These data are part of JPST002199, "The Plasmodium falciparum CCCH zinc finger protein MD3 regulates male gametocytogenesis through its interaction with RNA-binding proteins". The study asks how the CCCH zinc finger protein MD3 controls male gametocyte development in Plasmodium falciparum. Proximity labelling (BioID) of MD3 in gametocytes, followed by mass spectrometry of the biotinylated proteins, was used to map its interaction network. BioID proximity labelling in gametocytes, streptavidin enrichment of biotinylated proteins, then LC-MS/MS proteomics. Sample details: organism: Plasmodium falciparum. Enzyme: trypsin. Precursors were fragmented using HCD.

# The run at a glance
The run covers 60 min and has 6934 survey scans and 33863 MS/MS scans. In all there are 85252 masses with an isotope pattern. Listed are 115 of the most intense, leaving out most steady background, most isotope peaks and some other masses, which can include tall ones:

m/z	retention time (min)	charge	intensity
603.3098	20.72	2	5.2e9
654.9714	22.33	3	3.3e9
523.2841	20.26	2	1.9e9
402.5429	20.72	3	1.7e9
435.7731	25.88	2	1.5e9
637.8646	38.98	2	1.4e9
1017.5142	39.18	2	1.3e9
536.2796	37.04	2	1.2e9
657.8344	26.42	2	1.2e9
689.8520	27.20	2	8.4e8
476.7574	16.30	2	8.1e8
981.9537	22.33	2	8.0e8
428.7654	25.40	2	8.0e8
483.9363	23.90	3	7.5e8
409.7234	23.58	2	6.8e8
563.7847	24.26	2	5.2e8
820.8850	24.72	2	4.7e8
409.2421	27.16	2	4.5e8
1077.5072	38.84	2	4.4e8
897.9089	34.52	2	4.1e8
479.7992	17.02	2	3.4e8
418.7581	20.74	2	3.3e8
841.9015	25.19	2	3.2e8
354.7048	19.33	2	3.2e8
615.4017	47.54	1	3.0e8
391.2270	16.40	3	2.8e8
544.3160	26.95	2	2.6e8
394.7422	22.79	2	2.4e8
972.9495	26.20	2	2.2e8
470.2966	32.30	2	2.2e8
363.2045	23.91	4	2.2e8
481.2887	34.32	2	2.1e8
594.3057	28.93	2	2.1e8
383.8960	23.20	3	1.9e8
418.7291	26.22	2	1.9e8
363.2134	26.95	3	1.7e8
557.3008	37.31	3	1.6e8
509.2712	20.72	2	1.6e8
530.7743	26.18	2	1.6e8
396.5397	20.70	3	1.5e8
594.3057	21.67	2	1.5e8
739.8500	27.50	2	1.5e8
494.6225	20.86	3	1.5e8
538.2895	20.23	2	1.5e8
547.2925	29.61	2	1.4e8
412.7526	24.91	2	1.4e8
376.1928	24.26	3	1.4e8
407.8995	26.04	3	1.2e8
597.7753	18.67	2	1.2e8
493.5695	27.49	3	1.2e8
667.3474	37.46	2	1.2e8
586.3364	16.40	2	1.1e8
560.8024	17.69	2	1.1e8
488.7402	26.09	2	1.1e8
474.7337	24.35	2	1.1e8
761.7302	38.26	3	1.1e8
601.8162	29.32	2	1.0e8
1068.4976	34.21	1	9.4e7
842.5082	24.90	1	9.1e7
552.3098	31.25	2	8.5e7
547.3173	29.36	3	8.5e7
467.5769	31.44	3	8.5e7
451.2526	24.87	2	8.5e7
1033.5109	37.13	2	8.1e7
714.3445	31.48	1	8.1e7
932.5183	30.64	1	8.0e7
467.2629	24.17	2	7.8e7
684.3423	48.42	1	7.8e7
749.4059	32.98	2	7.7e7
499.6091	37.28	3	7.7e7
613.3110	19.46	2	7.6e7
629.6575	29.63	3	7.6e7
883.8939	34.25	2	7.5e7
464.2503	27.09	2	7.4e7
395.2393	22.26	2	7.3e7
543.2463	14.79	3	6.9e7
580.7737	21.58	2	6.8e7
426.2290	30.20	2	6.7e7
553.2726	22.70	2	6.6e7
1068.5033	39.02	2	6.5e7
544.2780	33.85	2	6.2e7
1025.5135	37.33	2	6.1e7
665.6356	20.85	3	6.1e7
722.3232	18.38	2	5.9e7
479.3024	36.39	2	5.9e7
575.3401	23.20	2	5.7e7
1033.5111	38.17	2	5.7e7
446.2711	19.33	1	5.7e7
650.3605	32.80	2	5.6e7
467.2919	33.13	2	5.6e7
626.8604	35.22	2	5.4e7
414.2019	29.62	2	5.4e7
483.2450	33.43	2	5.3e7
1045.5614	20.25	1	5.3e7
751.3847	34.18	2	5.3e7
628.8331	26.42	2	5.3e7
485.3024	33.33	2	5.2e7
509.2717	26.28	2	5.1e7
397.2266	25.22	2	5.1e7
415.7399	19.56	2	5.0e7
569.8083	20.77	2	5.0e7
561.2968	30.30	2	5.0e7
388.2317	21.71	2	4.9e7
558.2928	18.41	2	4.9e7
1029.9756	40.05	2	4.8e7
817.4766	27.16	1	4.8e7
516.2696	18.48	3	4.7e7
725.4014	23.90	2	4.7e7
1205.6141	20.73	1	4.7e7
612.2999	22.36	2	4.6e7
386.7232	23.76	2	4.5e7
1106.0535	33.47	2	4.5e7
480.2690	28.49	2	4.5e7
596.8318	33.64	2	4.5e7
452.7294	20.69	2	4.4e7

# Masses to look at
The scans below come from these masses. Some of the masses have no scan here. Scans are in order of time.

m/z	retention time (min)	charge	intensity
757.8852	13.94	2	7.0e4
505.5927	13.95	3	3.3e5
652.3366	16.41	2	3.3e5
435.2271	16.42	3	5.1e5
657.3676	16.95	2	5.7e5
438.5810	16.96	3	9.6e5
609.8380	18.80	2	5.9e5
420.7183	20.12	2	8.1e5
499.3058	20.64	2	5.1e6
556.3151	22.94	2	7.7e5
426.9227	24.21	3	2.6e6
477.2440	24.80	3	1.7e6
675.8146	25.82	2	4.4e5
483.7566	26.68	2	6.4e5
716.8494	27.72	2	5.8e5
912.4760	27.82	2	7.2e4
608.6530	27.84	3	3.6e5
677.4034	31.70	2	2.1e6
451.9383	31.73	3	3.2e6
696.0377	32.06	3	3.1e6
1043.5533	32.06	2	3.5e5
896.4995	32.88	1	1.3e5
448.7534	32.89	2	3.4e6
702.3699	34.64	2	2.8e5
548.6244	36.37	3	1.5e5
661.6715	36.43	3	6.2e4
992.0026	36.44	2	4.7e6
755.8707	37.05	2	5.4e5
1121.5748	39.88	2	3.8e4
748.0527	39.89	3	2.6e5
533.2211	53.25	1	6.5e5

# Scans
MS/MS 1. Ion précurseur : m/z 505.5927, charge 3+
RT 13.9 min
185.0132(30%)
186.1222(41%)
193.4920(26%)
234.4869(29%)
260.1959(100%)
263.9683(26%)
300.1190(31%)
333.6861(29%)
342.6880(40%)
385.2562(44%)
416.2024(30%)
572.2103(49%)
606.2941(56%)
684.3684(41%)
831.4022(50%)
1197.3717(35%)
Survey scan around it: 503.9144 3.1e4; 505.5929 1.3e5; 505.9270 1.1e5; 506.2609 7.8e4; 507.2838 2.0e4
Candidates:
  GKKAPSDPQC(+57.02)ADIK (90%)
Annotation:
185.0132(30%) "unknown"
186.1222(41%) "b2"
193.4920(26%) "unknown"
234.4869(29%) "unknown"
260.1959(100%) "y2"
263.9683(26%) "unknown"
300.1190(31%) "internal-PSD"
333.6861(29%) "b7-H2O++"
342.6880(40%) "b7++"
385.2562(44%) "b4"
416.2024(30%) "y7++"
572.2103(49%) "internal-PQC(+57.02)AD"
606.2941(56%) "y5"
684.3684(41%) "b7"
831.4022(50%) "y7"
1197.3717(35%) "unknown"

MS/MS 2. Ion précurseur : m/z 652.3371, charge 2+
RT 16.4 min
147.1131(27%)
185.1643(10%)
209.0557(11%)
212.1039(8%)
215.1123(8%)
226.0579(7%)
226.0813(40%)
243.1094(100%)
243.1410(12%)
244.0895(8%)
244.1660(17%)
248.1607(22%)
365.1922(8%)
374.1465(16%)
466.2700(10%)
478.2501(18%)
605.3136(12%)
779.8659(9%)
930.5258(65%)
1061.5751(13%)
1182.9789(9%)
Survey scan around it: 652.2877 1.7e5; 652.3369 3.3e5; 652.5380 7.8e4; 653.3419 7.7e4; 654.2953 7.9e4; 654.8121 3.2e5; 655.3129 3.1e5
Candidates:
  NQMPNKITETK (99%)
Annotation:
147.1131(27%) "y1"
185.1643(10%) "unknown"
209.0557(11%) "unknown"
212.1039(8%) "internal-PN"
215.1123(8%) "a2"
226.0579(7%) "unknown"
226.0813(40%) "b2-NH3"
243.1094(100%) "b2"
243.1410(12%) "unknown"
244.0895(8%) "unknown"
244.1660(17%) "unknown"
248.1607(22%) "y2"
365.1922(8%) "unknown"
374.1465(16%) "b3"
466.2700(10%) "unknown"
478.2501(18%) "y4"
605.3136(12%) "unknown"
779.8659(9%) "unknown"
930.5258(65%) "y8"
1061.5751(13%) "y9"
1182.9789(9%) "unknown"

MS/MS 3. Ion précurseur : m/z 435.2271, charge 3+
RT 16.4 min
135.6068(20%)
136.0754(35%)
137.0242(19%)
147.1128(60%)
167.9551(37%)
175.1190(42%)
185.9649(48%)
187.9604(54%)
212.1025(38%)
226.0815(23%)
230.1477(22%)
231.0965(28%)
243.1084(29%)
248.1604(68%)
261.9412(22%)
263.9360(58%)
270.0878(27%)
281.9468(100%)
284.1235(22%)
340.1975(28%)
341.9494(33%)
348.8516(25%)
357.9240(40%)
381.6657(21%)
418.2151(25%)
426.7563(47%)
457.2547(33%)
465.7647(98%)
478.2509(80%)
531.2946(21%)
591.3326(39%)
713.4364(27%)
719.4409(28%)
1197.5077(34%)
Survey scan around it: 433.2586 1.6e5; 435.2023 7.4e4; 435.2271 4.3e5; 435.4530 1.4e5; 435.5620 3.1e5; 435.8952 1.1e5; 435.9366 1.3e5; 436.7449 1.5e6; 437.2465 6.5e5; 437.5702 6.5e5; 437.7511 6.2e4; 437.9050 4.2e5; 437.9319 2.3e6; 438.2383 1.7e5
Same neutral mass as scan 2, at another charge and at about the same time. Recurring here: that scan's b2, y1, y2 and y4.
Candidates:
  NQMPNKITETK (99%)
Annotation:
135.6068(20%) "unknown"
136.0754(35%) "unknown"
137.0242(19%) "unknown"
147.1128(60%) "y1"
167.9551(37%) "unknown"
175.1190(42%) "unknown"
185.9649(48%) "unknown"
187.9604(54%) "unknown"
212.1025(38%) "unknown"
226.0815(23%) "b2-NH3"
230.1477(22%) "y2-H2O"
231.0965(28%) "unknown"
243.1084(29%) "b2"
248.1604(68%) "y2"
261.9412(22%) "unknown"
263.9360(58%) "unknown"
270.0878(27%) "unknown"
281.9468(100%) "unknown"
284.1235(22%) "unknown"
340.1975(28%) "internal-PNK"
341.9494(33%) "unknown"
348.8516(25%) "unknown"
357.9240(40%) "unknown"
381.6657(21%) "unknown"
418.2151(25%) "unknown"
426.7563(47%) "unknown"
457.2547(33%) "y8-NH3++"
465.7647(98%) "y8++"
478.2509(80%) "y4"
531.2946(21%) "y9++"
591.3326(39%) "y5"
713.4364(27%) "unknown"
719.4409(28%) "y6"
1197.5077(34%) "unknown"

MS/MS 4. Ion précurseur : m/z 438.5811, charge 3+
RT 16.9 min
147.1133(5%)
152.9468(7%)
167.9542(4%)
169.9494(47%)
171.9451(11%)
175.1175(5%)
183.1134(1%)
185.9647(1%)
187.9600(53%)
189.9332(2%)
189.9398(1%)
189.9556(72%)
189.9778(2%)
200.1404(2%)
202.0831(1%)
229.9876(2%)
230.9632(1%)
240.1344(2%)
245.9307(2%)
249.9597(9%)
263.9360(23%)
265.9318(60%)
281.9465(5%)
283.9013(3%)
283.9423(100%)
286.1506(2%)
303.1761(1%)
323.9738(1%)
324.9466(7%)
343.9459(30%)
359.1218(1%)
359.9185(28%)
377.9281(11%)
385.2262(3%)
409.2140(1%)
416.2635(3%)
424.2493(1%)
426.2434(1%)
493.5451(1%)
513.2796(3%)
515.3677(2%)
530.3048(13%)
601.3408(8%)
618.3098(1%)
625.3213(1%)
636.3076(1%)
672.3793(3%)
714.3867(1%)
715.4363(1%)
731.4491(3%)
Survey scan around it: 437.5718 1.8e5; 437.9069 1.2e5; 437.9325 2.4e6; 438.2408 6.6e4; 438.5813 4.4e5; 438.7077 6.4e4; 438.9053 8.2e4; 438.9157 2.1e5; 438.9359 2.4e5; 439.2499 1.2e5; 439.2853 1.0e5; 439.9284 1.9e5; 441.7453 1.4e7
Candidates:
  QKALSNAANLQR (90%)
Annotation:
147.1133(5%) "unknown"
152.9468(7%) "unknown"
167.9542(4%) "unknown"
169.9494(47%) "unknown"
171.9451(11%) "unknown"
175.1175(5%) "y1"
183.1134(1%) "unknown"
185.9647(1%) "unknown"
187.9600(53%) "unknown"
189.9332(2%) "unknown"
189.9398(1%) "unknown"
189.9556(72%) "unknown"
189.9778(2%) "unknown"
200.1404(2%) "unknown"
202.0831(1%) "unknown"
229.9876(2%) "unknown"
230.9632(1%) "unknown"
240.1344(2%) "b2-NH3"
245.9307(2%) "unknown"
249.9597(9%) "unknown"
263.9360(23%) "unknown"
265.9318(60%) "unknown"
281.9465(5%) "unknown"
283.9013(3%) "unknown"
283.9423(100%) "unknown"
286.1506(2%) "y2-NH3"
303.1761(1%) "y2"
323.9738(1%) "unknown"
324.9466(7%) "unknown"
343.9459(30%) "unknown"
359.1218(1%) "unknown"
359.9185(28%) "unknown"
377.9281(11%) "unknown"
385.2262(3%) "unknown"
409.2140(1%) "unknown"
416.2635(3%) "y3"
424.2493(1%) "b4-NH3"
426.2434(1%) "unknown"
493.5451(1%) "unknown"
513.2796(3%) "y4-NH3"
515.3677(2%) "unknown"
530.3048(13%) "y4"
601.3408(8%) "y5"
618.3098(1%) "unknown"
625.3213(1%) "b6-NH3"
636.3076(1%) "unknown"
672.3793(3%) "y6"
714.3867(1%) "unknown"
715.4363(1%) "unknown"
731.4491(3%) "unknown"

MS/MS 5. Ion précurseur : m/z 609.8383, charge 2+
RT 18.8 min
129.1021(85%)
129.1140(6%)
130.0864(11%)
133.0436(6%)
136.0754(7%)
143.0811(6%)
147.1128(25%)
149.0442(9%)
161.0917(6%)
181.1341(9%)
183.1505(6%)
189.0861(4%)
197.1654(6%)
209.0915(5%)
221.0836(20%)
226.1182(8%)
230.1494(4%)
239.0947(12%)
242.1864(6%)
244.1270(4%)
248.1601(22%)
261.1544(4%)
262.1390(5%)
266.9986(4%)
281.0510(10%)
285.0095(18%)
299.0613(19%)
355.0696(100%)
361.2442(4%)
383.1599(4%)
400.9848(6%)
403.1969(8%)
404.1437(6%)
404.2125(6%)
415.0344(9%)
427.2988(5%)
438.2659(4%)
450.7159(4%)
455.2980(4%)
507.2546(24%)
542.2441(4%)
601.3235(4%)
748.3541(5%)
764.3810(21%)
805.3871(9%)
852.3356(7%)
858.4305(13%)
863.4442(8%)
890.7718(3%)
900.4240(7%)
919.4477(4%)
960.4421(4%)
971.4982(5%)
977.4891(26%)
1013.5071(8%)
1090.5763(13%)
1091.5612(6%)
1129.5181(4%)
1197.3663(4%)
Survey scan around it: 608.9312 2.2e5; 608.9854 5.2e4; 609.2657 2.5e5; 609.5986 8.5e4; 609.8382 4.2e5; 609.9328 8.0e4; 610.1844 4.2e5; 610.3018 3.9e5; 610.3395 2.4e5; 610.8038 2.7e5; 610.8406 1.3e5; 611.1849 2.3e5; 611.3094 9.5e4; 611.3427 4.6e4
Candidates:
  KLNVSSNDITK (99%)
Annotation:
129.1021(85%) "y1-H2O"
129.1140(6%) "unknown"
130.0864(11%) "y1-NH3"
133.0436(6%) "unknown"
136.0754(7%) "unknown"
143.0811(6%) "unknown"
147.1128(25%) "y1"
149.0442(9%) "unknown"
161.0917(6%) "unknown"
181.1341(9%) "unknown"
183.1505(6%) "unknown"
189.0861(4%) "unknown"
197.1654(6%) "unknown"
209.0915(5%) "unknown"
221.0836(20%) "unknown"
226.1182(8%) "unknown"
230.1494(4%) "y2-H2O"
239.0947(12%) "unknown"
242.1864(6%) "b2"
244.1270(4%) "unknown"
248.1601(22%) "y2"
261.1544(4%) "unknown"
262.1390(5%) "unknown"
266.9986(4%) "unknown"
281.0510(10%) "unknown"
285.0095(18%) "unknown"
299.0613(19%) "unknown"
355.0696(100%) "unknown"
361.2442(4%) "y3"
383.1599(4%) "unknown"
400.9848(6%) "unknown"
403.1969(8%) "unknown"
404.1437(6%) "internal-SSND"
404.2125(6%) "unknown"
415.0344(9%) "unknown"
427.2988(5%) "unknown"
438.2659(4%) "b4-NH3"
450.7159(4%) "unknown"
455.2980(4%) "b4"
507.2546(24%) "unknown"
542.2441(4%) "unknown"
601.3235(4%) "p-NH3++"
748.3541(5%) "unknown"
764.3810(21%) "y7"
805.3871(9%) "unknown"
852.3356(7%) "unknown"
858.4305(13%) "b8"
863.4442(8%) "y8"
890.7718(3%) "unknown"
900.4240(7%) "unknown"
919.4477(4%) "unknown"
960.4421(4%) "unknown"
971.4982(5%) "unknown"
977.4891(26%) "y9"
1013.5071(8%) "unknown"
1090.5763(13%) "y10"
1091.5612(6%) "unknown"
1129.5181(4%) "unknown"
1197.3663(4%) "unknown"

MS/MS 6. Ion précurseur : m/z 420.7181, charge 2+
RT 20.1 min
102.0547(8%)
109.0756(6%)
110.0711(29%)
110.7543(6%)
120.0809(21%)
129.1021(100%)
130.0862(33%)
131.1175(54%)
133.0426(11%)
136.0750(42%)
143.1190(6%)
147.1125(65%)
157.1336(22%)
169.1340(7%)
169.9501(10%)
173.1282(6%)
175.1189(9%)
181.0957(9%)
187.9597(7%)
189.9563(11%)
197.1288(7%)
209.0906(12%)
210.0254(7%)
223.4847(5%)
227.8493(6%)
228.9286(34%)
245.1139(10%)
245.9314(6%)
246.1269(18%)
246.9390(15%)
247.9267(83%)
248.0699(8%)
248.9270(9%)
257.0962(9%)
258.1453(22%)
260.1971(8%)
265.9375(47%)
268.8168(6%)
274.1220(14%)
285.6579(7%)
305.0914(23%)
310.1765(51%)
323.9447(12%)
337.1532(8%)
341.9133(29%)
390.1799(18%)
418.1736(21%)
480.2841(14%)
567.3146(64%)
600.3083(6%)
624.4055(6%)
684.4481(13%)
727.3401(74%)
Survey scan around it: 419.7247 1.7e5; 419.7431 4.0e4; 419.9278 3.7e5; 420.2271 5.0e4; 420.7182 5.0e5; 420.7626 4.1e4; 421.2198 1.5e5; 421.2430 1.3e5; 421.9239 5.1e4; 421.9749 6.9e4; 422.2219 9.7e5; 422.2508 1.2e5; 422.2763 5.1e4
Candidates:
  LC(+57.02)SGLYK (99%)
Annotation:
102.0547(8%) "unknown"
109.0756(6%) "unknown"
110.0711(29%) "unknown"
110.7543(6%) "unknown"
120.0809(21%) "unknown"
129.1021(100%) "y1-H2O"
130.0862(33%) "y1-NH3"
131.1175(54%) "unknown"
133.0426(11%) "Imm-C(cam)"
136.0750(42%) "Imm-Y"
143.1190(6%) "unknown"
147.1125(65%) "y1"
157.1336(22%) "unknown"
169.1340(7%) "unknown"
169.9501(10%) "unknown"
173.1282(6%) "unknown"
175.1189(9%) "unknown"
181.0957(9%) "unknown"
187.9597(7%) "unknown"
189.9563(11%) "unknown"
197.1288(7%) "unknown"
209.0906(12%) "unknown"
210.0254(7%) "unknown"
223.4847(5%) "unknown"
227.8493(6%) "unknown"
228.9286(34%) "unknown"
245.1139(10%) "unknown"
245.9314(6%) "unknown"
246.1269(18%) "a2"
246.9390(15%) "unknown"
247.9267(83%) "unknown"
248.0699(8%) "unknown"
248.9270(9%) "unknown"
257.0962(9%) "unknown"
258.1453(22%) "internal-SGL"
260.1971(8%) "unknown"
265.9375(47%) "unknown"
268.8168(6%) "unknown"
274.1220(14%) "b2"
285.6579(7%) "unknown"
305.0914(23%) "internal-C(+57.02)SG"
310.1765(51%) "y2"
323.9447(12%) "unknown"
337.1532(8%) "unknown"
341.9133(29%) "unknown"
390.1799(18%) "a4"
418.1736(21%) "b4"
480.2841(14%) "y4"
567.3146(64%) "y5"
600.3083(6%) "unknown"
624.4055(6%) "unknown"
684.4481(13%) "unknown"
727.3401(74%) "y6"

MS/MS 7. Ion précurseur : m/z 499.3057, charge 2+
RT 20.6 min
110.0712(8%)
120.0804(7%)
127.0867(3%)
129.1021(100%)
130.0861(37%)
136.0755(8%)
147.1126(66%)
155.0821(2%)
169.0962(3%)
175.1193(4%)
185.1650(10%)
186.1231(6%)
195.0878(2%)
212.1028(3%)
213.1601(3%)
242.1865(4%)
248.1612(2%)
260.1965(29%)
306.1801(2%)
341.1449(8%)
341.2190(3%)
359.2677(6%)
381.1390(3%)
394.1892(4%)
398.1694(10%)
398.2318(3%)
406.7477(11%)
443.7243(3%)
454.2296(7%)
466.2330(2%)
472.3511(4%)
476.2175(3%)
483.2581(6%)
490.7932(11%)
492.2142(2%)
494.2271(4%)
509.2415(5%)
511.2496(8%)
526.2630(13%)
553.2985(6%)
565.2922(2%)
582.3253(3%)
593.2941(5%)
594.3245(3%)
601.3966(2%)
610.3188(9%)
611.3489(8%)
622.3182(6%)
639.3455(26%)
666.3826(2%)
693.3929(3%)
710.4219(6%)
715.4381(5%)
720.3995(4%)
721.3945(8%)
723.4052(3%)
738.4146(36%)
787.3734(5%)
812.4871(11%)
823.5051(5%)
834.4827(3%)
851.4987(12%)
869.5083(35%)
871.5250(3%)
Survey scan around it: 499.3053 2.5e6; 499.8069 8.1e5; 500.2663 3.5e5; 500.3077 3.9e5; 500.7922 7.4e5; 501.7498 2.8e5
Candidates:
  KGPNEIVLK (99%)
Annotation:
110.0712(8%) "unknown"
120.0804(7%) "unknown"
127.0867(3%) "internal-GP-CO"
129.1021(100%) "y1-H2O"
130.0861(37%) "y1-NH3"
136.0755(8%) "unknown"
147.1126(66%) "y1"
155.0821(2%) "internal-GP"
169.0962(3%) "b2-NH3"
175.1193(4%) "unknown"
185.1650(10%) "internal-IV-CO"
186.1231(6%) "b2"
195.0878(2%) "unknown"
212.1028(3%) "internal-PN"
213.1601(3%) "internal-IV"
242.1865(4%) "y2-H2O"
248.1612(2%) "unknown"
260.1965(29%) "y2"
306.1801(2%) "unknown"
341.1449(8%) "internal-PNE"
341.2190(3%) "unknown"
359.2677(6%) "y3"
381.1390(3%) "unknown"
394.1892(4%) "unknown"
398.1694(10%) "internal-GPNE"
398.2318(3%) "y7-NH3++"
406.7477(11%) "y7++"
443.7243(3%) "unknown"
454.2296(7%) "internal-PNEI"
466.2330(2%) "unknown"
472.3511(4%) "y4"
476.2175(3%) "unknown"
483.2581(6%) "unknown"
490.7932(11%) "p-NH3++"
492.2142(2%) "unknown"
494.2271(4%) "unknown"
509.2415(5%) "b5-NH3"
511.2496(8%) "unknown"
526.2630(13%) "b5"
553.2985(6%) "internal-PNEIV"
565.2922(2%) "unknown"
582.3253(3%) "unknown"
593.2941(5%) "unknown"
594.3245(3%) "unknown"
601.3966(2%) "y5"
610.3188(9%) "unknown"
611.3489(8%) "a6"
622.3182(6%) "b6-NH3"
639.3455(26%) "b6"
666.3826(2%) "internal-PNEIVL"
693.3929(3%) "unknown"
710.4219(6%) "a7"
715.4381(5%) "y6"
720.3995(4%) "b7-H2O"
721.3945(8%) "b7-NH3"
723.4052(3%) "unknown"
738.4146(36%) "b7"
787.3734(5%) "unknown"
812.4871(11%) "y7"
823.5051(5%) "a8"
834.4827(3%) "unknown"
851.4987(12%) "b8"
869.5083(35%) "y8"
871.5250(3%) "unknown"

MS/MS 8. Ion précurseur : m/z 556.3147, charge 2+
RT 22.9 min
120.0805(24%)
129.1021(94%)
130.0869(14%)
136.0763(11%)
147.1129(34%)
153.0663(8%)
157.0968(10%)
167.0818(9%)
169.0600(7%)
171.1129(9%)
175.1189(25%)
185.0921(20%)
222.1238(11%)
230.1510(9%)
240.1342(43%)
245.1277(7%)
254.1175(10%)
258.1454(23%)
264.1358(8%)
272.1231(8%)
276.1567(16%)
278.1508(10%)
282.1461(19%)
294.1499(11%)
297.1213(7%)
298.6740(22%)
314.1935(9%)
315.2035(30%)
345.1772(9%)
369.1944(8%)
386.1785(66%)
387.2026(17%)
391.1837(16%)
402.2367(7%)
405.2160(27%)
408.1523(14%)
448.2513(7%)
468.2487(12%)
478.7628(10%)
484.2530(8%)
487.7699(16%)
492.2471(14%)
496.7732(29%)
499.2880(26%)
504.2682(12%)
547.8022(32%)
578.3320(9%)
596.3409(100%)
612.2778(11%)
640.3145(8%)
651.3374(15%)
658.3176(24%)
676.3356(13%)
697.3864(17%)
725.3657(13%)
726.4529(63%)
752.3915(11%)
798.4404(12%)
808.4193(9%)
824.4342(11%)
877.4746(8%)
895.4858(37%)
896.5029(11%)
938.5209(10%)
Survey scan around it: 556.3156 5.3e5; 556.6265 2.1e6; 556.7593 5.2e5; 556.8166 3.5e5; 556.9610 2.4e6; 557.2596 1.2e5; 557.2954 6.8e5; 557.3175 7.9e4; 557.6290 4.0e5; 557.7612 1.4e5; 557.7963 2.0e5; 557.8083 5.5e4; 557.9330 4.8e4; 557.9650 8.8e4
Candidates:
  RNDPELVIR (99%)
Annotation:
120.0805(24%) "unknown"
129.1021(94%) "unknown"
130.0869(14%) "unknown"
136.0763(11%) "unknown"
147.1129(34%) "unknown"
153.0663(8%) "unknown"
157.0968(10%) "unknown"
167.0818(9%) "unknown"
169.0600(7%) "unknown"
171.1129(9%) "unknown"
175.1189(25%) "y1"
185.0921(20%) "unknown"
222.1238(11%) "unknown"
230.1510(9%) "unknown"
240.1342(43%) "unknown"
245.1277(7%) "unknown"
254.1175(10%) "unknown"
258.1454(23%) "unknown"
264.1358(8%) "unknown"
272.1231(8%) "unknown"
276.1567(16%) "unknown"
278.1508(10%) "unknown"
282.1461(19%) "unknown"
294.1499(11%) "unknown"
297.1213(7%) "unknown"
298.6740(22%) "unknown"
314.1935(9%) "unknown"
315.2035(30%) "y5++"
345.1772(9%) "unknown"
369.1944(8%) "unknown"
386.1785(66%) "b3"
387.2026(17%) "unknown"
391.1837(16%) "unknown"
402.2367(7%) "unknown"
405.2160(27%) "unknown"
408.1523(14%) "unknown"
448.2513(7%) "unknown"
468.2487(12%) "unknown"
478.7628(10%) "unknown"
484.2530(8%) "unknown"
487.7699(16%) "unknown"
492.2471(14%) "unknown"
496.7732(29%) "unknown"
499.2880(26%) "unknown"
504.2682(12%) "unknown"
547.8022(32%) "p-NH3++"
578.3320(9%) "unknown"
596.3409(100%) "unknown"
612.2778(11%) "b5"
640.3145(8%) "unknown"
651.3374(15%) "unknown"
658.3176(24%) "unknown"
676.3356(13%) "unknown"
697.3864(17%) "unknown"
725.3657(13%) "b6"
726.4529(63%) "y6"
752.3915(11%) "unknown"
798.4404(12%) "unknown"
808.4193(9%) "unknown"
824.4342(11%) "b7"
877.4746(8%) "unknown"
895.4858(37%) "unknown"
896.5029(11%) "unknown"
938.5209(10%) "unknown"
Probable co-eluting peptide: EKFPSSPPTTPPSPAK [z=3] - 147.1129 (y1), 258.1454 (b2), 402.2367 (y4), 405.2160 (b3), 499.2880 (y5), 596.3409 (y6), 676.3356 (b6), 697.3864 (y7), 798.4404 (y8), 895.4858 (y9)

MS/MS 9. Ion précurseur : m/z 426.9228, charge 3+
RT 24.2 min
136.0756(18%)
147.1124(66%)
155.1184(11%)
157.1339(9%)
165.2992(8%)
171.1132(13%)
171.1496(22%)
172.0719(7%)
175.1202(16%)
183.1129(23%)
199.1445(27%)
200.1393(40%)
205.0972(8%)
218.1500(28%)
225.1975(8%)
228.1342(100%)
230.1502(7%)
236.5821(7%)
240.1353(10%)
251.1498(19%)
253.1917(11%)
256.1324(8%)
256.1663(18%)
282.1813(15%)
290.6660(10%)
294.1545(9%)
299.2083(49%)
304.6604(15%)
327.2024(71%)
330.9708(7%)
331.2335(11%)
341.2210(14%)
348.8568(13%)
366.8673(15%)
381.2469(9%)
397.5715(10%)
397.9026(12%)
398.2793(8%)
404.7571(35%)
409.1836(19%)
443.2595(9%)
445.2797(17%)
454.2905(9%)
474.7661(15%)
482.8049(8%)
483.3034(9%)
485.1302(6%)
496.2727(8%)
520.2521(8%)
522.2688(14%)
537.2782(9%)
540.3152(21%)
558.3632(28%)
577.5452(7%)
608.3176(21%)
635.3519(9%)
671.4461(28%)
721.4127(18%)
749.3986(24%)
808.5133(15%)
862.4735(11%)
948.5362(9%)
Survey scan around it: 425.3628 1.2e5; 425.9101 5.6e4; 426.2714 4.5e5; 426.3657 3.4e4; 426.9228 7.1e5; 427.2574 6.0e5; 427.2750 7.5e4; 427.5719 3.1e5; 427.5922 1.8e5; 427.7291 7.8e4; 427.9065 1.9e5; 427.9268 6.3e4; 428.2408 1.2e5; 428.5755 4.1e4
Candidates:
  AKDGVHIINLAK (99%)
Annotation:
136.0756(18%) "unknown"
147.1124(66%) "y1"
155.1184(11%) "unknown"
157.1339(9%) "unknown"
165.2992(8%) "unknown"
171.1132(13%) "unknown"
171.1496(22%) "unknown"
172.0719(7%) "unknown"
175.1202(16%) "unknown"
183.1129(23%) "b2-NH3"
199.1445(27%) "unknown"
200.1393(40%) "b2"
205.0972(8%) "unknown"
218.1500(28%) "y2"
225.1975(8%) "unknown"
228.1342(100%) "unknown"
230.1502(7%) "unknown"
236.5821(7%) "unknown"
240.1353(10%) "unknown"
251.1498(19%) "unknown"
253.1917(11%) "unknown"
256.1324(8%) "unknown"
256.1663(18%) "unknown"
282.1813(15%) "unknown"
290.6660(10%) "unknown"
294.1545(9%) "internal-GVH"
299.2083(49%) "unknown"
304.6604(15%) "b6++"
327.2024(71%) "unknown"
330.9708(7%) "unknown"
331.2335(11%) "y3"
341.2210(14%) "internal-IIN"
348.8568(13%) "unknown"
366.8673(15%) "unknown"
381.2469(9%) "unknown"
397.5715(10%) "unknown"
397.9026(12%) "unknown"
398.2793(8%) "unknown"
404.7571(35%) "y7++"
409.1836(19%) "internal-DGVH"
443.2595(9%) "unknown"
445.2797(17%) "y4"
454.2905(9%) "y8++"
474.7661(15%) "b9++"
482.8049(8%) "y9++"
483.3034(9%) "y9++ isotope"
485.1302(6%) "unknown"
496.2727(8%) "unknown"
520.2521(8%) "unknown"
522.2688(14%) "unknown"
537.2782(9%) "unknown"
540.3152(21%) "y10++"
558.3632(28%) "y5"
577.5452(7%) "unknown"
608.3176(21%) "b6"
635.3519(9%) "unknown"
671.4461(28%) "y6"
721.4127(18%) "b7"
749.3986(24%) "unknown"
808.5133(15%) "y7"
862.4735(11%) "unknown"
948.5362(9%) "b9"

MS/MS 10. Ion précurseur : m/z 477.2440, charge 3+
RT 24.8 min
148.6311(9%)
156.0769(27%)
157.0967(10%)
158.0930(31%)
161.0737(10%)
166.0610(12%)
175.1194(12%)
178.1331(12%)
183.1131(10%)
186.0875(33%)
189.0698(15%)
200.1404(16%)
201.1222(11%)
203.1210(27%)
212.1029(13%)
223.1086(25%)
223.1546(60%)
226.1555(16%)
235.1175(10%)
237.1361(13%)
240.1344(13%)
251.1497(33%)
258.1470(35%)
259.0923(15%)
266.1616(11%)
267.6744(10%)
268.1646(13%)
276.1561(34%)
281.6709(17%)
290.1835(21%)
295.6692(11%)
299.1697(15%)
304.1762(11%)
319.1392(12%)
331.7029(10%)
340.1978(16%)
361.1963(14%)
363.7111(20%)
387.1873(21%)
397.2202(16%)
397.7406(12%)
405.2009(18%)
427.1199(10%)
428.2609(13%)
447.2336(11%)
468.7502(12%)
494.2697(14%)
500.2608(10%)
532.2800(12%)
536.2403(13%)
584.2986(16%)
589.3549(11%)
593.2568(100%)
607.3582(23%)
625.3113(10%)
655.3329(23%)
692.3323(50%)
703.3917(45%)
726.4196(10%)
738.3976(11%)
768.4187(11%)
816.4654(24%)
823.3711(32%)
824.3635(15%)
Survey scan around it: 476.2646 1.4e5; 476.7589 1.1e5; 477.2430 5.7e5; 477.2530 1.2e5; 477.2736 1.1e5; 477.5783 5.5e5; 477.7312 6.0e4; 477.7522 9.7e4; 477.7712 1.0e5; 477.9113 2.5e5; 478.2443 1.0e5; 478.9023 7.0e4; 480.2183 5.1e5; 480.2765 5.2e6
Candidates:
  PKNPGIMVGMEEK (99%)
Annotation:
148.6311(9%) "unknown"
156.0769(27%) "unknown"
157.0967(10%) "unknown"
158.0930(31%) "unknown"
161.0737(10%) "unknown"
166.0610(12%) "unknown"
175.1194(12%) "unknown"
178.1331(12%) "unknown"
183.1131(10%) "unknown"
186.0875(33%) "unknown"
189.0698(15%) "unknown"
200.1404(16%) "unknown"
201.1222(11%) "unknown"
203.1210(27%) "unknown"
212.1029(13%) "unknown"
223.1086(25%) "unknown"
223.1546(60%) "unknown"
226.1555(16%) "b2"
235.1175(10%) "unknown"
237.1361(13%) "unknown"
240.1344(13%) "unknown"
251.1497(33%) "unknown"
258.1470(35%) "y2-H2O"
259.0923(15%) "unknown"
266.1616(11%) "unknown"
267.6744(10%) "unknown"
268.1646(13%) "internal-PGI"
276.1561(34%) "y2"
281.6709(17%) "unknown"
290.1835(21%) "unknown"
295.6692(11%) "b6-NH3++"
299.1697(15%) "unknown"
304.1762(11%) "unknown"
319.1392(12%) "unknown"
331.7029(10%) "unknown"
340.1978(16%) "b3"
361.1963(14%) "unknown"
363.7111(20%) "unknown"
387.1873(21%) "y3-H2O"
397.2202(16%) "internal-KNPG"
397.7406(12%) "unknown"
405.2009(18%) "y3"
427.1199(10%) "unknown"
428.2609(13%) "unknown"
447.2336(11%) "unknown"
468.7502(12%) "unknown"
494.2697(14%) "b5"
500.2608(10%) "unknown"
532.2800(12%) "unknown"
536.2403(13%) "y4"
584.2986(16%) "unknown"
589.3549(11%) "b6-H2O"
593.2568(100%) "y5"
607.3582(23%) "b6"
625.3113(10%) "unknown"
655.3329(23%) "unknown"
692.3323(50%) "y6"
703.3917(45%) "unknown"
726.4196(10%) "unknown"
738.3976(11%) "b7"
768.4187(11%) "unknown"
816.4654(24%) "unknown"
823.3711(32%) "y7"
824.3635(15%) "unknown"

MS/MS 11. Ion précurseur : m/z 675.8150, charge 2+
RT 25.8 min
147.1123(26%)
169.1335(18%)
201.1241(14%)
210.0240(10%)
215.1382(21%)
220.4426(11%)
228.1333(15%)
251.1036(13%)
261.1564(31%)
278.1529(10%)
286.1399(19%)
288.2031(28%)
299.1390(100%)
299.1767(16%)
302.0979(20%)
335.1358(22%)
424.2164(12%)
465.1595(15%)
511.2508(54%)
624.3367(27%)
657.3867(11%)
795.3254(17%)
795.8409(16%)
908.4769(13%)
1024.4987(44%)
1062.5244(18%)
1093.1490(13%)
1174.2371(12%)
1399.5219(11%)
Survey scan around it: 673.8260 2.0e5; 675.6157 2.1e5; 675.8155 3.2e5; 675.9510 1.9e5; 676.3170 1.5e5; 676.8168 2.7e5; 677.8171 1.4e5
Candidates:
  YYDDAVISYNK (99%)
Annotation:
147.1123(26%) "y1"
169.1335(18%) "unknown"
201.1241(14%) "internal-IS"
210.0240(10%) "unknown"
215.1382(21%) "unknown"
220.4426(11%) "unknown"
228.1333(15%) "unknown"
251.1036(13%) "internal-SY"
261.1564(31%) "y2"
278.1529(10%) "unknown"
286.1399(19%) "internal-DAV"
288.2031(28%) "unknown"
299.1390(100%) "a2"
299.1767(16%) "unknown"
302.0979(20%) "internal-DDA"
335.1358(22%) "unknown"
424.2164(12%) "y3"
465.1595(15%) "internal-YDDA"
511.2508(54%) "y4"
624.3367(27%) "y5"
657.3867(11%) "unknown"
795.3254(17%) "unknown"
795.8409(16%) "unknown"
908.4769(13%) "unknown"
1024.4987(44%) "y9"
1062.5244(18%) "unknown"
1093.1490(13%) "unknown"
1174.2371(12%) "unknown"
1399.5219(11%) "unknown"

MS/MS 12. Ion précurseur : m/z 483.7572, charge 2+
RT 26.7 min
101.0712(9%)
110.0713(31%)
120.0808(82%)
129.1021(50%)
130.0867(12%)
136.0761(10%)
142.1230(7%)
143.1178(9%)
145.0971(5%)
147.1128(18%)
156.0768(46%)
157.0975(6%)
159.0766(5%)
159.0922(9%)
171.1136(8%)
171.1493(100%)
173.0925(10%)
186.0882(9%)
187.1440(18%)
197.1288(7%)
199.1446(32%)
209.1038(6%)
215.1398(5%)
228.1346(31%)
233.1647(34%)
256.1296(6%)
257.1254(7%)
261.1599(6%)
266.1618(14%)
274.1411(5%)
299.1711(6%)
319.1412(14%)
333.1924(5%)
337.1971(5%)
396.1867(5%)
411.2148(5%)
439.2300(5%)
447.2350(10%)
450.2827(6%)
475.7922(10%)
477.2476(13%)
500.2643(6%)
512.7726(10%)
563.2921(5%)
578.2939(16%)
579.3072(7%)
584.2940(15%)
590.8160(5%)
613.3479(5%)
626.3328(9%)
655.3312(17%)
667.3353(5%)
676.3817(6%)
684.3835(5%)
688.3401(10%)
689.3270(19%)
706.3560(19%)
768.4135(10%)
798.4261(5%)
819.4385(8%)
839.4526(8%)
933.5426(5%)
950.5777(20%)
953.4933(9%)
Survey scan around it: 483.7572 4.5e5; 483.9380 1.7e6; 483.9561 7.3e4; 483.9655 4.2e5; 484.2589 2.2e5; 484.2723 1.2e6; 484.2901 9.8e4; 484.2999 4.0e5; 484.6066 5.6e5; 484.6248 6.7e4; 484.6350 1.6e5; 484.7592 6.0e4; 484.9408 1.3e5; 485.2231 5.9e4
Candidates:
  FLQTSGWK (99%)
Annotation:
101.0712(9%) "Imm-Q"
110.0713(31%) "unknown"
120.0808(82%) "Imm-F"
129.1021(50%) "y1-H2O"
130.0867(12%) "y1-NH3"
136.0761(10%) "unknown"
142.1230(7%) "unknown"
143.1178(9%) "unknown"
145.0971(5%) "unknown"
147.1128(18%) "y1"
156.0768(46%) "unknown"
157.0975(6%) "unknown"
159.0766(5%) "unknown"
159.0922(9%) "Imm-W"
171.1136(8%) "unknown"
171.1493(100%) "unknown"
173.0925(10%) "unknown"
186.0882(9%) "unknown"
187.1440(18%) "unknown"
197.1288(7%) "unknown"
199.1446(32%) "unknown"
209.1038(6%) "unknown"
215.1398(5%) "unknown"
228.1346(31%) "unknown"
233.1647(34%) "a2"
256.1296(6%) "unknown"
257.1254(7%) "unknown"
261.1599(6%) "b2"
266.1618(14%) "unknown"
274.1411(5%) "unknown"
299.1711(6%) "unknown"
319.1412(14%) "unknown"
333.1924(5%) "y2"
337.1971(5%) "unknown"
396.1867(5%) "unknown"
411.2148(5%) "unknown"
439.2300(5%) "unknown"
447.2350(10%) "unknown"
450.2827(6%) "unknown"
475.7922(10%) "unknown"
477.2476(13%) "y4"
500.2643(6%) "unknown"
512.7726(10%) "unknown"
563.2921(5%) "unknown"
578.2939(16%) "y5"
579.3072(7%) "unknown"
584.2940(15%) "unknown"
590.8160(5%) "unknown"
613.3479(5%) "unknown"
626.3328(9%) "unknown"
655.3312(17%) "unknown"
667.3353(5%) "unknown"
676.3817(6%) "unknown"
684.3835(5%) "unknown"
688.3401(10%) "y6-H2O"
689.3270(19%) "y6-NH3"
706.3560(19%) "y6"
768.4135(10%) "unknown"
798.4261(5%) "unknown"
819.4385(8%) "y7"
839.4526(8%) "unknown"
933.5426(5%) "unknown"
950.5777(20%) "unknown"
953.4933(9%) "unknown"
Probable co-eluting peptide: VVAGVANALAHKYH [z=3] - 156.0768 (y1), 199.1446 (b2), 319.1412 (y2), 447.2350 (y3), 584.2940 (y4), 655.3312 (y5), 768.4135 (y6), 839.4526 (y7), 953.4933 (y8)

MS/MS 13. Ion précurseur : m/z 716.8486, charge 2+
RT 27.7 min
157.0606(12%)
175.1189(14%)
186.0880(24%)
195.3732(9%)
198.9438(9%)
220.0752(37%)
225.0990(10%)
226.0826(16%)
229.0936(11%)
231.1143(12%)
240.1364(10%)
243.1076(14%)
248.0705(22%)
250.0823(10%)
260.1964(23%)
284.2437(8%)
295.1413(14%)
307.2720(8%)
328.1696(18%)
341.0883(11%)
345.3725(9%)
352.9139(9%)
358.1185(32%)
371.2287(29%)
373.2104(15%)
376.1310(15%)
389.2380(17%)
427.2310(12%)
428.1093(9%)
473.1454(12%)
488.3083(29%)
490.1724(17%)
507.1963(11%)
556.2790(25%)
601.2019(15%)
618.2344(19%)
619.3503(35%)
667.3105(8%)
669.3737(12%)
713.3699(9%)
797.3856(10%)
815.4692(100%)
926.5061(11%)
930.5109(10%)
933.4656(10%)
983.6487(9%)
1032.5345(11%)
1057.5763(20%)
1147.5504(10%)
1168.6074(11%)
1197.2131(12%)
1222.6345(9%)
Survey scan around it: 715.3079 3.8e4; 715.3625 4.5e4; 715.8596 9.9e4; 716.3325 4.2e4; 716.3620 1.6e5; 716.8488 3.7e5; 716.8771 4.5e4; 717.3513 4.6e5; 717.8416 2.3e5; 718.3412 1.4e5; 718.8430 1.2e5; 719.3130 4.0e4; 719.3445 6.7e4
Candidates:
  C(+57.02)SQNQPVMVELK (99%)
Annotation:
157.0606(12%) "unknown"
175.1189(14%) "unknown"
186.0880(24%) "unknown"
195.3732(9%) "unknown"
198.9438(9%) "unknown"
220.0752(37%) "a2"
225.0990(10%) "unknown"
226.0826(16%) "unknown"
229.0936(11%) "unknown"
231.1143(12%) "internal-VM"
240.1364(10%) "unknown"
243.1076(14%) "internal-QN"
248.0705(22%) "b2"
250.0823(10%) "unknown"
260.1964(23%) "y2"
284.2437(8%) "unknown"
295.1413(14%) "unknown"
307.2720(8%) "unknown"
328.1696(18%) "internal-PVM"
341.0883(11%) "unknown"
345.3725(9%) "unknown"
352.9139(9%) "unknown"
358.1185(32%) "b3-H2O"
371.2287(29%) "y3-H2O"
373.2104(15%) "unknown"
376.1310(15%) "b3"
389.2380(17%) "y3"
427.2310(12%) "unknown"
428.1093(9%) "unknown"
473.1454(12%) "b4-NH3"
488.3083(29%) "y4"
490.1724(17%) "b4"
507.1963(11%) "unknown"
556.2790(25%) "internal-PVMVE"
601.2019(15%) "b5-NH3"
618.2344(19%) "b5"
619.3503(35%) "y5"
667.3105(8%) "unknown"
669.3737(12%) "unknown"
713.3699(9%) "unknown"
797.3856(10%) "unknown"
815.4692(100%) "y7"
926.5061(11%) "y8-NH3"
930.5109(10%) "unknown"
933.4656(10%) "unknown"
983.6487(9%) "unknown"
1032.5345(11%) "unknown"
1057.5763(20%) "y9"
1147.5504(10%) "unknown"
1168.6074(11%) "y10-NH3"
1197.2131(12%) "unknown"
1222.6345(9%) "unknown"

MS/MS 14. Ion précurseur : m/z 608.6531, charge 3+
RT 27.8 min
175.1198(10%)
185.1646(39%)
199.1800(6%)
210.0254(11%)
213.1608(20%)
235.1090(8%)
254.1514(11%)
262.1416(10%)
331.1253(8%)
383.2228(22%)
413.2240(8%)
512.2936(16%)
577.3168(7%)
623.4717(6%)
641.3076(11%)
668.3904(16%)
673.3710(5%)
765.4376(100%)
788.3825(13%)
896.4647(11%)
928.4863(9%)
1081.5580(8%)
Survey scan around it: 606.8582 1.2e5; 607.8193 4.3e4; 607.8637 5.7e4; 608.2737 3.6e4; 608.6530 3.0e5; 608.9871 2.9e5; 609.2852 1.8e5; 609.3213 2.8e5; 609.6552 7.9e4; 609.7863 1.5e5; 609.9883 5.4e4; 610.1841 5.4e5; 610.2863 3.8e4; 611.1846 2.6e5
Candidates:
  VIINSTDNAMPGVVTHR (99%)
Annotation:
175.1198(10%) "y1"
185.1646(39%) "a2"
199.1800(6%) "unknown"
210.0254(11%) "unknown"
213.1608(20%) "b2"
235.1090(8%) "unknown"
254.1514(11%) "internal-PGV"
262.1416(10%) "unknown"
331.1253(8%) "internal-TDN"
383.2228(22%) "y7++"
413.2240(8%) "y3"
512.2936(16%) "y4"
577.3168(7%) "unknown"
623.4717(6%) "unknown"
641.3076(11%) "unknown"
668.3904(16%) "y6"
673.3710(5%) "unknown"
765.4376(100%) "y7"
788.3825(13%) "unknown"
896.4647(11%) "y8"
928.4863(9%) "b9"
1081.5580(8%) "y10"

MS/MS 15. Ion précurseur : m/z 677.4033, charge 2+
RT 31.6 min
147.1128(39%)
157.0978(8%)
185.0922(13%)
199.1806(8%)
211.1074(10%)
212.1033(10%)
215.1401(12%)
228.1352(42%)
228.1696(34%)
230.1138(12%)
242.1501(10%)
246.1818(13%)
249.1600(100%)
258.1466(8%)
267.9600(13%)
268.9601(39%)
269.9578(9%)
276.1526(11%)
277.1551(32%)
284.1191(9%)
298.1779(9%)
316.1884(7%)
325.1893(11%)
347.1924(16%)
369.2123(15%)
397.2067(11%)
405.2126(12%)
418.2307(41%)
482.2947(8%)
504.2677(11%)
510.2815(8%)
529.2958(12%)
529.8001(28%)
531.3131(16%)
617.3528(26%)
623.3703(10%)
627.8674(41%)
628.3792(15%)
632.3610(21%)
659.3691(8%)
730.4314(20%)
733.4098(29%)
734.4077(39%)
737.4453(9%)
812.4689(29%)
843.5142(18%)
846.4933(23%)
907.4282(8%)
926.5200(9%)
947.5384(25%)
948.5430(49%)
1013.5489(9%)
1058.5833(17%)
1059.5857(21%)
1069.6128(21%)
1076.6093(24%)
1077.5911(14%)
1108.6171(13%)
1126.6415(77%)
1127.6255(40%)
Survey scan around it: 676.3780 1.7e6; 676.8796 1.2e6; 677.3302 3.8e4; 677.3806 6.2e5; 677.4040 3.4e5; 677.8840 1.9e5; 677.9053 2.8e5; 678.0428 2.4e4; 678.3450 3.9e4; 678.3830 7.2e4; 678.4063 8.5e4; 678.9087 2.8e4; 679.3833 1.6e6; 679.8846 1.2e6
Candidates:
  VKGPEIIIEEVK (99%)
Annotation:
147.1128(39%) "y1"
157.0978(8%) "unknown"
185.0922(13%) "unknown"
199.1806(8%) "unknown"
211.1074(10%) "unknown"
212.1033(10%) "unknown"
215.1401(12%) "unknown"
228.1352(42%) "unknown"
228.1696(34%) "b2"
230.1138(12%) "unknown"
242.1501(10%) "unknown"
246.1818(13%) "y2"
249.1600(100%) "unknown"
258.1466(8%) "unknown"
267.9600(13%) "unknown"
268.9601(39%) "unknown"
269.9578(9%) "unknown"
276.1526(11%) "unknown"
277.1551(32%) "unknown"
284.1191(9%) "unknown"
298.1779(9%) "unknown"
316.1884(7%) "unknown"
325.1893(11%) "unknown"
347.1924(16%) "unknown"
369.2123(15%) "unknown"
397.2067(11%) "internal-GPEI"
405.2126(12%) "unknown"
418.2307(41%) "unknown"
482.2947(8%) "unknown"
504.2677(11%) "y4"
510.2815(8%) "unknown"
529.2958(12%) "unknown"
529.8001(28%) "unknown"
531.3131(16%) "unknown"
617.3528(26%) "y5"
623.3703(10%) "unknown"
627.8674(41%) "y11++"
628.3792(15%) "unknown"
632.3610(21%) "unknown"
659.3691(8%) "unknown"
730.4314(20%) "y6"
733.4098(29%) "unknown"
734.4077(39%) "unknown"
737.4453(9%) "b7"
812.4689(29%) "unknown"
843.5142(18%) "y7"
846.4933(23%) "unknown"
907.4282(8%) "unknown"
926.5200(9%) "unknown"
947.5384(25%) "unknown"
948.5430(49%) "unknown"
1013.5489(9%) "unknown"
1058.5833(17%) "unknown"
1059.5857(21%) "unknown"
1069.6128(21%) "y9"
1076.6093(24%) "unknown"
1077.5911(14%) "unknown"
1108.6171(13%) "b10"
1126.6415(77%) "y10"
1127.6255(40%) "unknown"

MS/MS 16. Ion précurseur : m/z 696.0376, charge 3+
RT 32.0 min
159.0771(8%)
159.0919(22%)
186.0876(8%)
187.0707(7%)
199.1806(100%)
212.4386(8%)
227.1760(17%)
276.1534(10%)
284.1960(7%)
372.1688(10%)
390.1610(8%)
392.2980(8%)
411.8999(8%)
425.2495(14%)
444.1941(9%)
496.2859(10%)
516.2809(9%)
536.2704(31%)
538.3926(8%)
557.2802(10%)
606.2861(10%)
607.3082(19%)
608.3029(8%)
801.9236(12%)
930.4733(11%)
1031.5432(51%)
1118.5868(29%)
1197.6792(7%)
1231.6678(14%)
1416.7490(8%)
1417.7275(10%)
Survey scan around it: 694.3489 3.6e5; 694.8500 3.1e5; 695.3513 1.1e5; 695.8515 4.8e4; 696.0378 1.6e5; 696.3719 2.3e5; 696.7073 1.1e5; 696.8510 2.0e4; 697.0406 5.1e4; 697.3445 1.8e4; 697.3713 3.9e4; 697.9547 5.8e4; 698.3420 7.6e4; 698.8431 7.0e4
Candidates:
  LIGEAWGQLSPAQKAPYEK (99%)
Annotation:
159.0771(8%) "internal-GE-CO"
159.0919(22%) "Imm-W"
186.0876(8%) "internal-GQ"
187.0707(7%) "internal-GE"
199.1806(100%) "a2"
212.4386(8%) "unknown"
227.1760(17%) "b2"
276.1534(10%) "y2"
284.1960(7%) "b3"
372.1688(10%) "internal-WGQ"
390.1610(8%) "unknown"
392.2980(8%) "unknown"
411.8999(8%) "unknown"
425.2495(14%) "internal-PAQK"
444.1941(9%) "unknown"
496.2859(10%) "internal-PAQKA"
516.2809(9%) "y9++"
536.2704(31%) "y4"
538.3926(8%) "unknown"
557.2802(10%) "unknown"
606.2861(10%) "unknown"
607.3082(19%) "y5"
608.3029(8%) "unknown"
801.9236(12%) "y14++"
930.4733(11%) "y17++"
1031.5432(51%) "y9"
1118.5868(29%) "y10"
1197.6792(7%) "unknown"
1231.6678(14%) "y11"
1416.7490(8%) "y13"
1417.7275(10%) "unknown"

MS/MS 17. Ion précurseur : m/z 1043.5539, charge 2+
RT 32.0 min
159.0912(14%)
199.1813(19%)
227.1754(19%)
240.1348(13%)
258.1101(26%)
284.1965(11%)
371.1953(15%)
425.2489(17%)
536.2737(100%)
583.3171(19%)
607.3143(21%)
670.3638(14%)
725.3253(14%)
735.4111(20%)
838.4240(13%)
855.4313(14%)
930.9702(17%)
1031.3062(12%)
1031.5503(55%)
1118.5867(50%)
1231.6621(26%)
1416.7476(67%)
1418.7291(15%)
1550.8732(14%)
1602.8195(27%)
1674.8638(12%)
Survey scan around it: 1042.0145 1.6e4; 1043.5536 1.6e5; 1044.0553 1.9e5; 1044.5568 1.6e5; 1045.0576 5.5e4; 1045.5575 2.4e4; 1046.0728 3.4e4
The same neutral mass as scan 16, in a different charge state and at about the same time. Recurring here: that scan's b2, b3, y4, y5, y9, y10, y11 and y13.
Candidates:
  LIGEAWGQLSPAQKAPYEK (99%)
Annotation:
159.0912(14%) "Imm-W"
199.1813(19%) "a2"
227.1754(19%) "b2"
240.1348(13%) "unknown"
258.1101(26%) "internal-GEA"
284.1965(11%) "b3"
371.1953(15%) "internal-IGEA"
425.2489(17%) "internal-PAQK"
536.2737(100%) "y4"
583.3171(19%) "unknown"
607.3143(21%) "y5"
670.3638(14%) "b6"
725.3253(14%) "unknown"
735.4111(20%) "y6"
838.4240(13%) "b8-NH3"
855.4313(14%) "b8"
930.9702(17%) "unknown"
1031.3062(12%) "unknown"
1031.5503(55%) "y9"
1118.5867(50%) "y10"
1231.6621(26%) "y11"
1416.7476(67%) "y13"
1418.7291(15%) "unknown"
1550.8732(14%) "unknown"
1602.8195(27%) "y14"
1674.8638(12%) "unknown"

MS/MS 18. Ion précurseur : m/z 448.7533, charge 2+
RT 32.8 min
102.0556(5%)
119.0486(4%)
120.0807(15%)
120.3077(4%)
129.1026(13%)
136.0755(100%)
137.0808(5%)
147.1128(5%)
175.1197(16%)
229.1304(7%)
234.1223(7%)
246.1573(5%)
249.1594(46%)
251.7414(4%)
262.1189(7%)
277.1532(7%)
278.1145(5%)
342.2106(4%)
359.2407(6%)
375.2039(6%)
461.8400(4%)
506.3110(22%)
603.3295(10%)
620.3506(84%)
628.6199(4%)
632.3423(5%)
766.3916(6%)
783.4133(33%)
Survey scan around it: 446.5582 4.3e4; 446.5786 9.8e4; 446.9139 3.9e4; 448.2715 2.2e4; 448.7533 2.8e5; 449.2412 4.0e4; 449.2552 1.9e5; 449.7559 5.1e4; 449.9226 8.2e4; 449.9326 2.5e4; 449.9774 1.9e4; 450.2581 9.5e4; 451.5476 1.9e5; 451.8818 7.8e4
Candidates:
  LYNFLAR (99%)
Annotation:
102.0556(5%) "unknown"
119.0486(4%) "unknown"
120.0807(15%) "Imm-F"
120.3077(4%) "unknown"
129.1026(13%) "unknown"
136.0755(100%) "Imm-Y"
137.0808(5%) "Imm-Y isotope"
147.1128(5%) "unknown"
175.1197(16%) "y1"
229.1304(7%) "y2-NH3"
234.1223(7%) "internal-NF-CO"
246.1573(5%) "y2"
249.1594(46%) "a2"
251.7414(4%) "unknown"
262.1189(7%) "internal-NF"
277.1532(7%) "b2"
278.1145(5%) "internal-YN"
342.2106(4%) "y3-NH3"
359.2407(6%) "y3"
375.2039(6%) "internal-NFL"
461.8400(4%) "unknown"
506.3110(22%) "y4"
603.3295(10%) "y5-NH3"
620.3506(84%) "y5"
628.6199(4%) "unknown"
632.3423(5%) "unknown"
766.3916(6%) "y6-NH3"
783.4133(33%) "y6"

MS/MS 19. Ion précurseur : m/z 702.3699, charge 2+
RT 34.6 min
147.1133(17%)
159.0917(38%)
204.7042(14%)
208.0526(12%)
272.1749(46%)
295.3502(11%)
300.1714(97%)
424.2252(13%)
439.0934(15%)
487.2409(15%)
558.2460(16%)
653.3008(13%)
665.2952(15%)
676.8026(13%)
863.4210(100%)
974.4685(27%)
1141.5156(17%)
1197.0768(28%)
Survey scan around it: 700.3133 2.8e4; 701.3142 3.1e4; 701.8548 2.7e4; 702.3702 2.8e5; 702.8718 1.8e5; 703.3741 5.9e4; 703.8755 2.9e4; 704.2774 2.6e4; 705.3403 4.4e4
Candidates:
  IWIQPLDNYNK (99%)
Annotation:
147.1133(17%) "y1"
159.0917(38%) "Imm-W"
204.7042(14%) "unknown"
208.0526(12%) "unknown"
272.1749(46%) "a2"
295.3502(11%) "unknown"
300.1714(97%) "b2"
424.2252(13%) "y3"
439.0934(15%) "unknown"
487.2409(15%) "y8-H2O++"
558.2460(16%) "unknown"
653.3008(13%) "y5"
665.2952(15%) "unknown"
676.8026(13%) "unknown"
863.4210(100%) "y7"
974.4685(27%) "y8-NH3"
1141.5156(17%) "unknown"
1197.0768(28%) "unknown"

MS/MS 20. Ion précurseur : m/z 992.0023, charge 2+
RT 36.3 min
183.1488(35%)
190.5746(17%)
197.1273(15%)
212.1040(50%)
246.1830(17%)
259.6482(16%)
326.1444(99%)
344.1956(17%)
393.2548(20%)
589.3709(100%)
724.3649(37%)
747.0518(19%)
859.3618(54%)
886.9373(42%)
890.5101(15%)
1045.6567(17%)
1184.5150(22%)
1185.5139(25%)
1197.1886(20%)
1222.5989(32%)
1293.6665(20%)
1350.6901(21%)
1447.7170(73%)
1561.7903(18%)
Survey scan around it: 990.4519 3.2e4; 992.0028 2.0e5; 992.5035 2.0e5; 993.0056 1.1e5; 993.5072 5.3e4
Candidates:
  PIPNNPGAGENAFDPVFVK (99%)
Annotation:
183.1488(35%) "a2"
190.5746(17%) "unknown"
197.1273(15%) "unknown"
212.1040(50%) "internal-PN"
246.1830(17%) "y2"
259.6482(16%) "unknown"
326.1444(99%) "unknown"
344.1956(17%) "unknown"
393.2548(20%) "y3"
589.3709(100%) "y5"
724.3649(37%) "y14++"
747.0518(19%) "unknown"
859.3618(54%) "unknown"
886.9373(42%) "y17++"
890.5101(15%) "unknown"
1045.6567(17%) "unknown"
1184.5150(22%) "unknown"
1185.5139(25%) "unknown"
1197.1886(20%) "unknown"
1222.5989(32%) "y11"
1293.6665(20%) "y12"
1350.6901(21%) "y13"
1447.7170(73%) "y14"
1561.7903(18%) "y15"

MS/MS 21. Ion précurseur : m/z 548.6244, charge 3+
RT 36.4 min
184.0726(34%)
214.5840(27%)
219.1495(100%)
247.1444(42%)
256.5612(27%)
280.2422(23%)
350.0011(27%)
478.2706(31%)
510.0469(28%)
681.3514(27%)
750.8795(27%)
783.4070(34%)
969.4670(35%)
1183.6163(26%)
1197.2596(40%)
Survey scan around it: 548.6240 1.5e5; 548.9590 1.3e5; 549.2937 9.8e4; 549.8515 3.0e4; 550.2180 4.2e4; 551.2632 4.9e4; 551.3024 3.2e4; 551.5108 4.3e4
Candidates:
  VFVSNKWGFTPFSK (90%)
Annotation:
184.0726(34%) "unknown"
214.5840(27%) "unknown"
219.1495(100%) "a2"
247.1444(42%) "b2"
256.5612(27%) "unknown"
280.2422(23%) "unknown"
350.0011(27%) "unknown"
478.2706(31%) "y4"
510.0469(28%) "unknown"
681.3514(27%) "unknown"
750.8795(27%) "unknown"
783.4070(34%) "y7"
969.4670(35%) "y8"
1183.6163(26%) "unknown"
1197.2596(40%) "unknown"

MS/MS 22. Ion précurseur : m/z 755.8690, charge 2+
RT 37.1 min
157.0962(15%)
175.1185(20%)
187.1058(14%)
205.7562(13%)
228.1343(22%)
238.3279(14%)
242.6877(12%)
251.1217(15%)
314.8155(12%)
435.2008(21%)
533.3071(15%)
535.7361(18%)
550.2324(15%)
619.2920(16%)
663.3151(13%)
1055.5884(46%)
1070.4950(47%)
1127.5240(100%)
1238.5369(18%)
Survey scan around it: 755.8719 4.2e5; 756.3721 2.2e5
Candidates:
  GVVQGPFYLDEMR (99%)
Annotation:
157.0962(15%) "b2"
175.1185(20%) "y1"
187.1058(14%) "unknown"
205.7562(13%) "unknown"
228.1343(22%) "internal-VQ"
238.3279(14%) "unknown"
242.6877(12%) "unknown"
251.1217(15%) "unknown"
314.8155(12%) "unknown"
435.2008(21%) "y3"
533.3071(15%) "unknown"
535.7361(18%) "unknown"
550.2324(15%) "y4"
619.2920(16%) "y10-H2O++"
663.3151(13%) "y5"
1055.5884(46%) "unknown"
1070.4950(47%) "y8"
1127.5240(100%) "y9"
1238.5369(18%) "y10-NH3"

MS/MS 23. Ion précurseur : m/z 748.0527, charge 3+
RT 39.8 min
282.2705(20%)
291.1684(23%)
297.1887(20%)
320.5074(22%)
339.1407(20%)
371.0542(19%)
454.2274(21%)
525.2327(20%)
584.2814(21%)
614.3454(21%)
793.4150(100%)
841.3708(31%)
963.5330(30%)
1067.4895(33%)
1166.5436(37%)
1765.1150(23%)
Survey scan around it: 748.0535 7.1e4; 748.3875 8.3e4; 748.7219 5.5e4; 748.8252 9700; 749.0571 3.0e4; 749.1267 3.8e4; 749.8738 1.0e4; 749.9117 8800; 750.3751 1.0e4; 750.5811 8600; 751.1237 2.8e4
Candidates:
  SNHPYEIPEVIAVPIEYGSK (90%)
Annotation:
282.2705(20%) "unknown"
291.1684(23%) "y3"
297.1887(20%) "unknown"
320.5074(22%) "unknown"
339.1407(20%) "b3"
371.0542(19%) "unknown"
454.2274(21%) "y4"
525.2327(20%) "b9-H2O++"
584.2814(21%) "unknown"
614.3454(21%) "unknown"
793.4150(100%) "y7"
841.3708(31%) "b7"
963.5330(30%) "y9"
1067.4895(33%) "b9"
1166.5436(37%) "b10"
1765.1150(23%) "unknown"

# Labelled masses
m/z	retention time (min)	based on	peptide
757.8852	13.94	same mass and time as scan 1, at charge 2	GKKAPSDPQC(+57.02)ADIK
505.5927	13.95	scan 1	GKKAPSDPQC(+57.02)ADIK
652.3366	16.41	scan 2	NQMPNKITETK
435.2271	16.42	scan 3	NQMPNKITETK
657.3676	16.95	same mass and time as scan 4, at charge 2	QKALSNAANLQR
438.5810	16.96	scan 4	QKALSNAANLQR
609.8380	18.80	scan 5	KLNVSSNDITK
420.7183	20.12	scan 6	LC(+57.02)SGLYK
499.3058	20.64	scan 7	KGPNEIVLK
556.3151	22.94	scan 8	RNDPELVIR
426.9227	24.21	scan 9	AKDGVHIINLAK
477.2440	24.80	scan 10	PKNPGIMVGMEEK
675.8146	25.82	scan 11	YYDDAVISYNK
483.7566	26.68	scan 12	FLQTSGWK
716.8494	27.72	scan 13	C(+57.02)SQNQPVMVELK
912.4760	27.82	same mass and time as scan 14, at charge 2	VIINSTDNAMPGVVTHR
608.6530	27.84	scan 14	VIINSTDNAMPGVVTHR
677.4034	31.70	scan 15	VKGPEIIIEEVK
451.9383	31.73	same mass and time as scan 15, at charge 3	VKGPEIIIEEVK
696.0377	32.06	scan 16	LIGEAWGQLSPAQKAPYEK
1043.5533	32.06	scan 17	LIGEAWGQLSPAQKAPYEK
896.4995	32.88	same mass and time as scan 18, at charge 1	LYNFLAR
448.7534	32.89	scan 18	LYNFLAR
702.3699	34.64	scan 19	IWIQPLDNYNK
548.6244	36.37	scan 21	VFVSNKWGFTPFSK
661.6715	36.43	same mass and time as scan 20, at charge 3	PIPNNPGAGENAFDPVFVK
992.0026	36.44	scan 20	PIPNNPGAGENAFDPVFVK
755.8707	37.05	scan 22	GVVQGPFYLDEMR
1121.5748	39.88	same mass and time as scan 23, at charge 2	SNHPYEIPEVIAVPIEYGSK
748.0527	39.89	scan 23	SNHPYEIPEVIAVPIEYGSK
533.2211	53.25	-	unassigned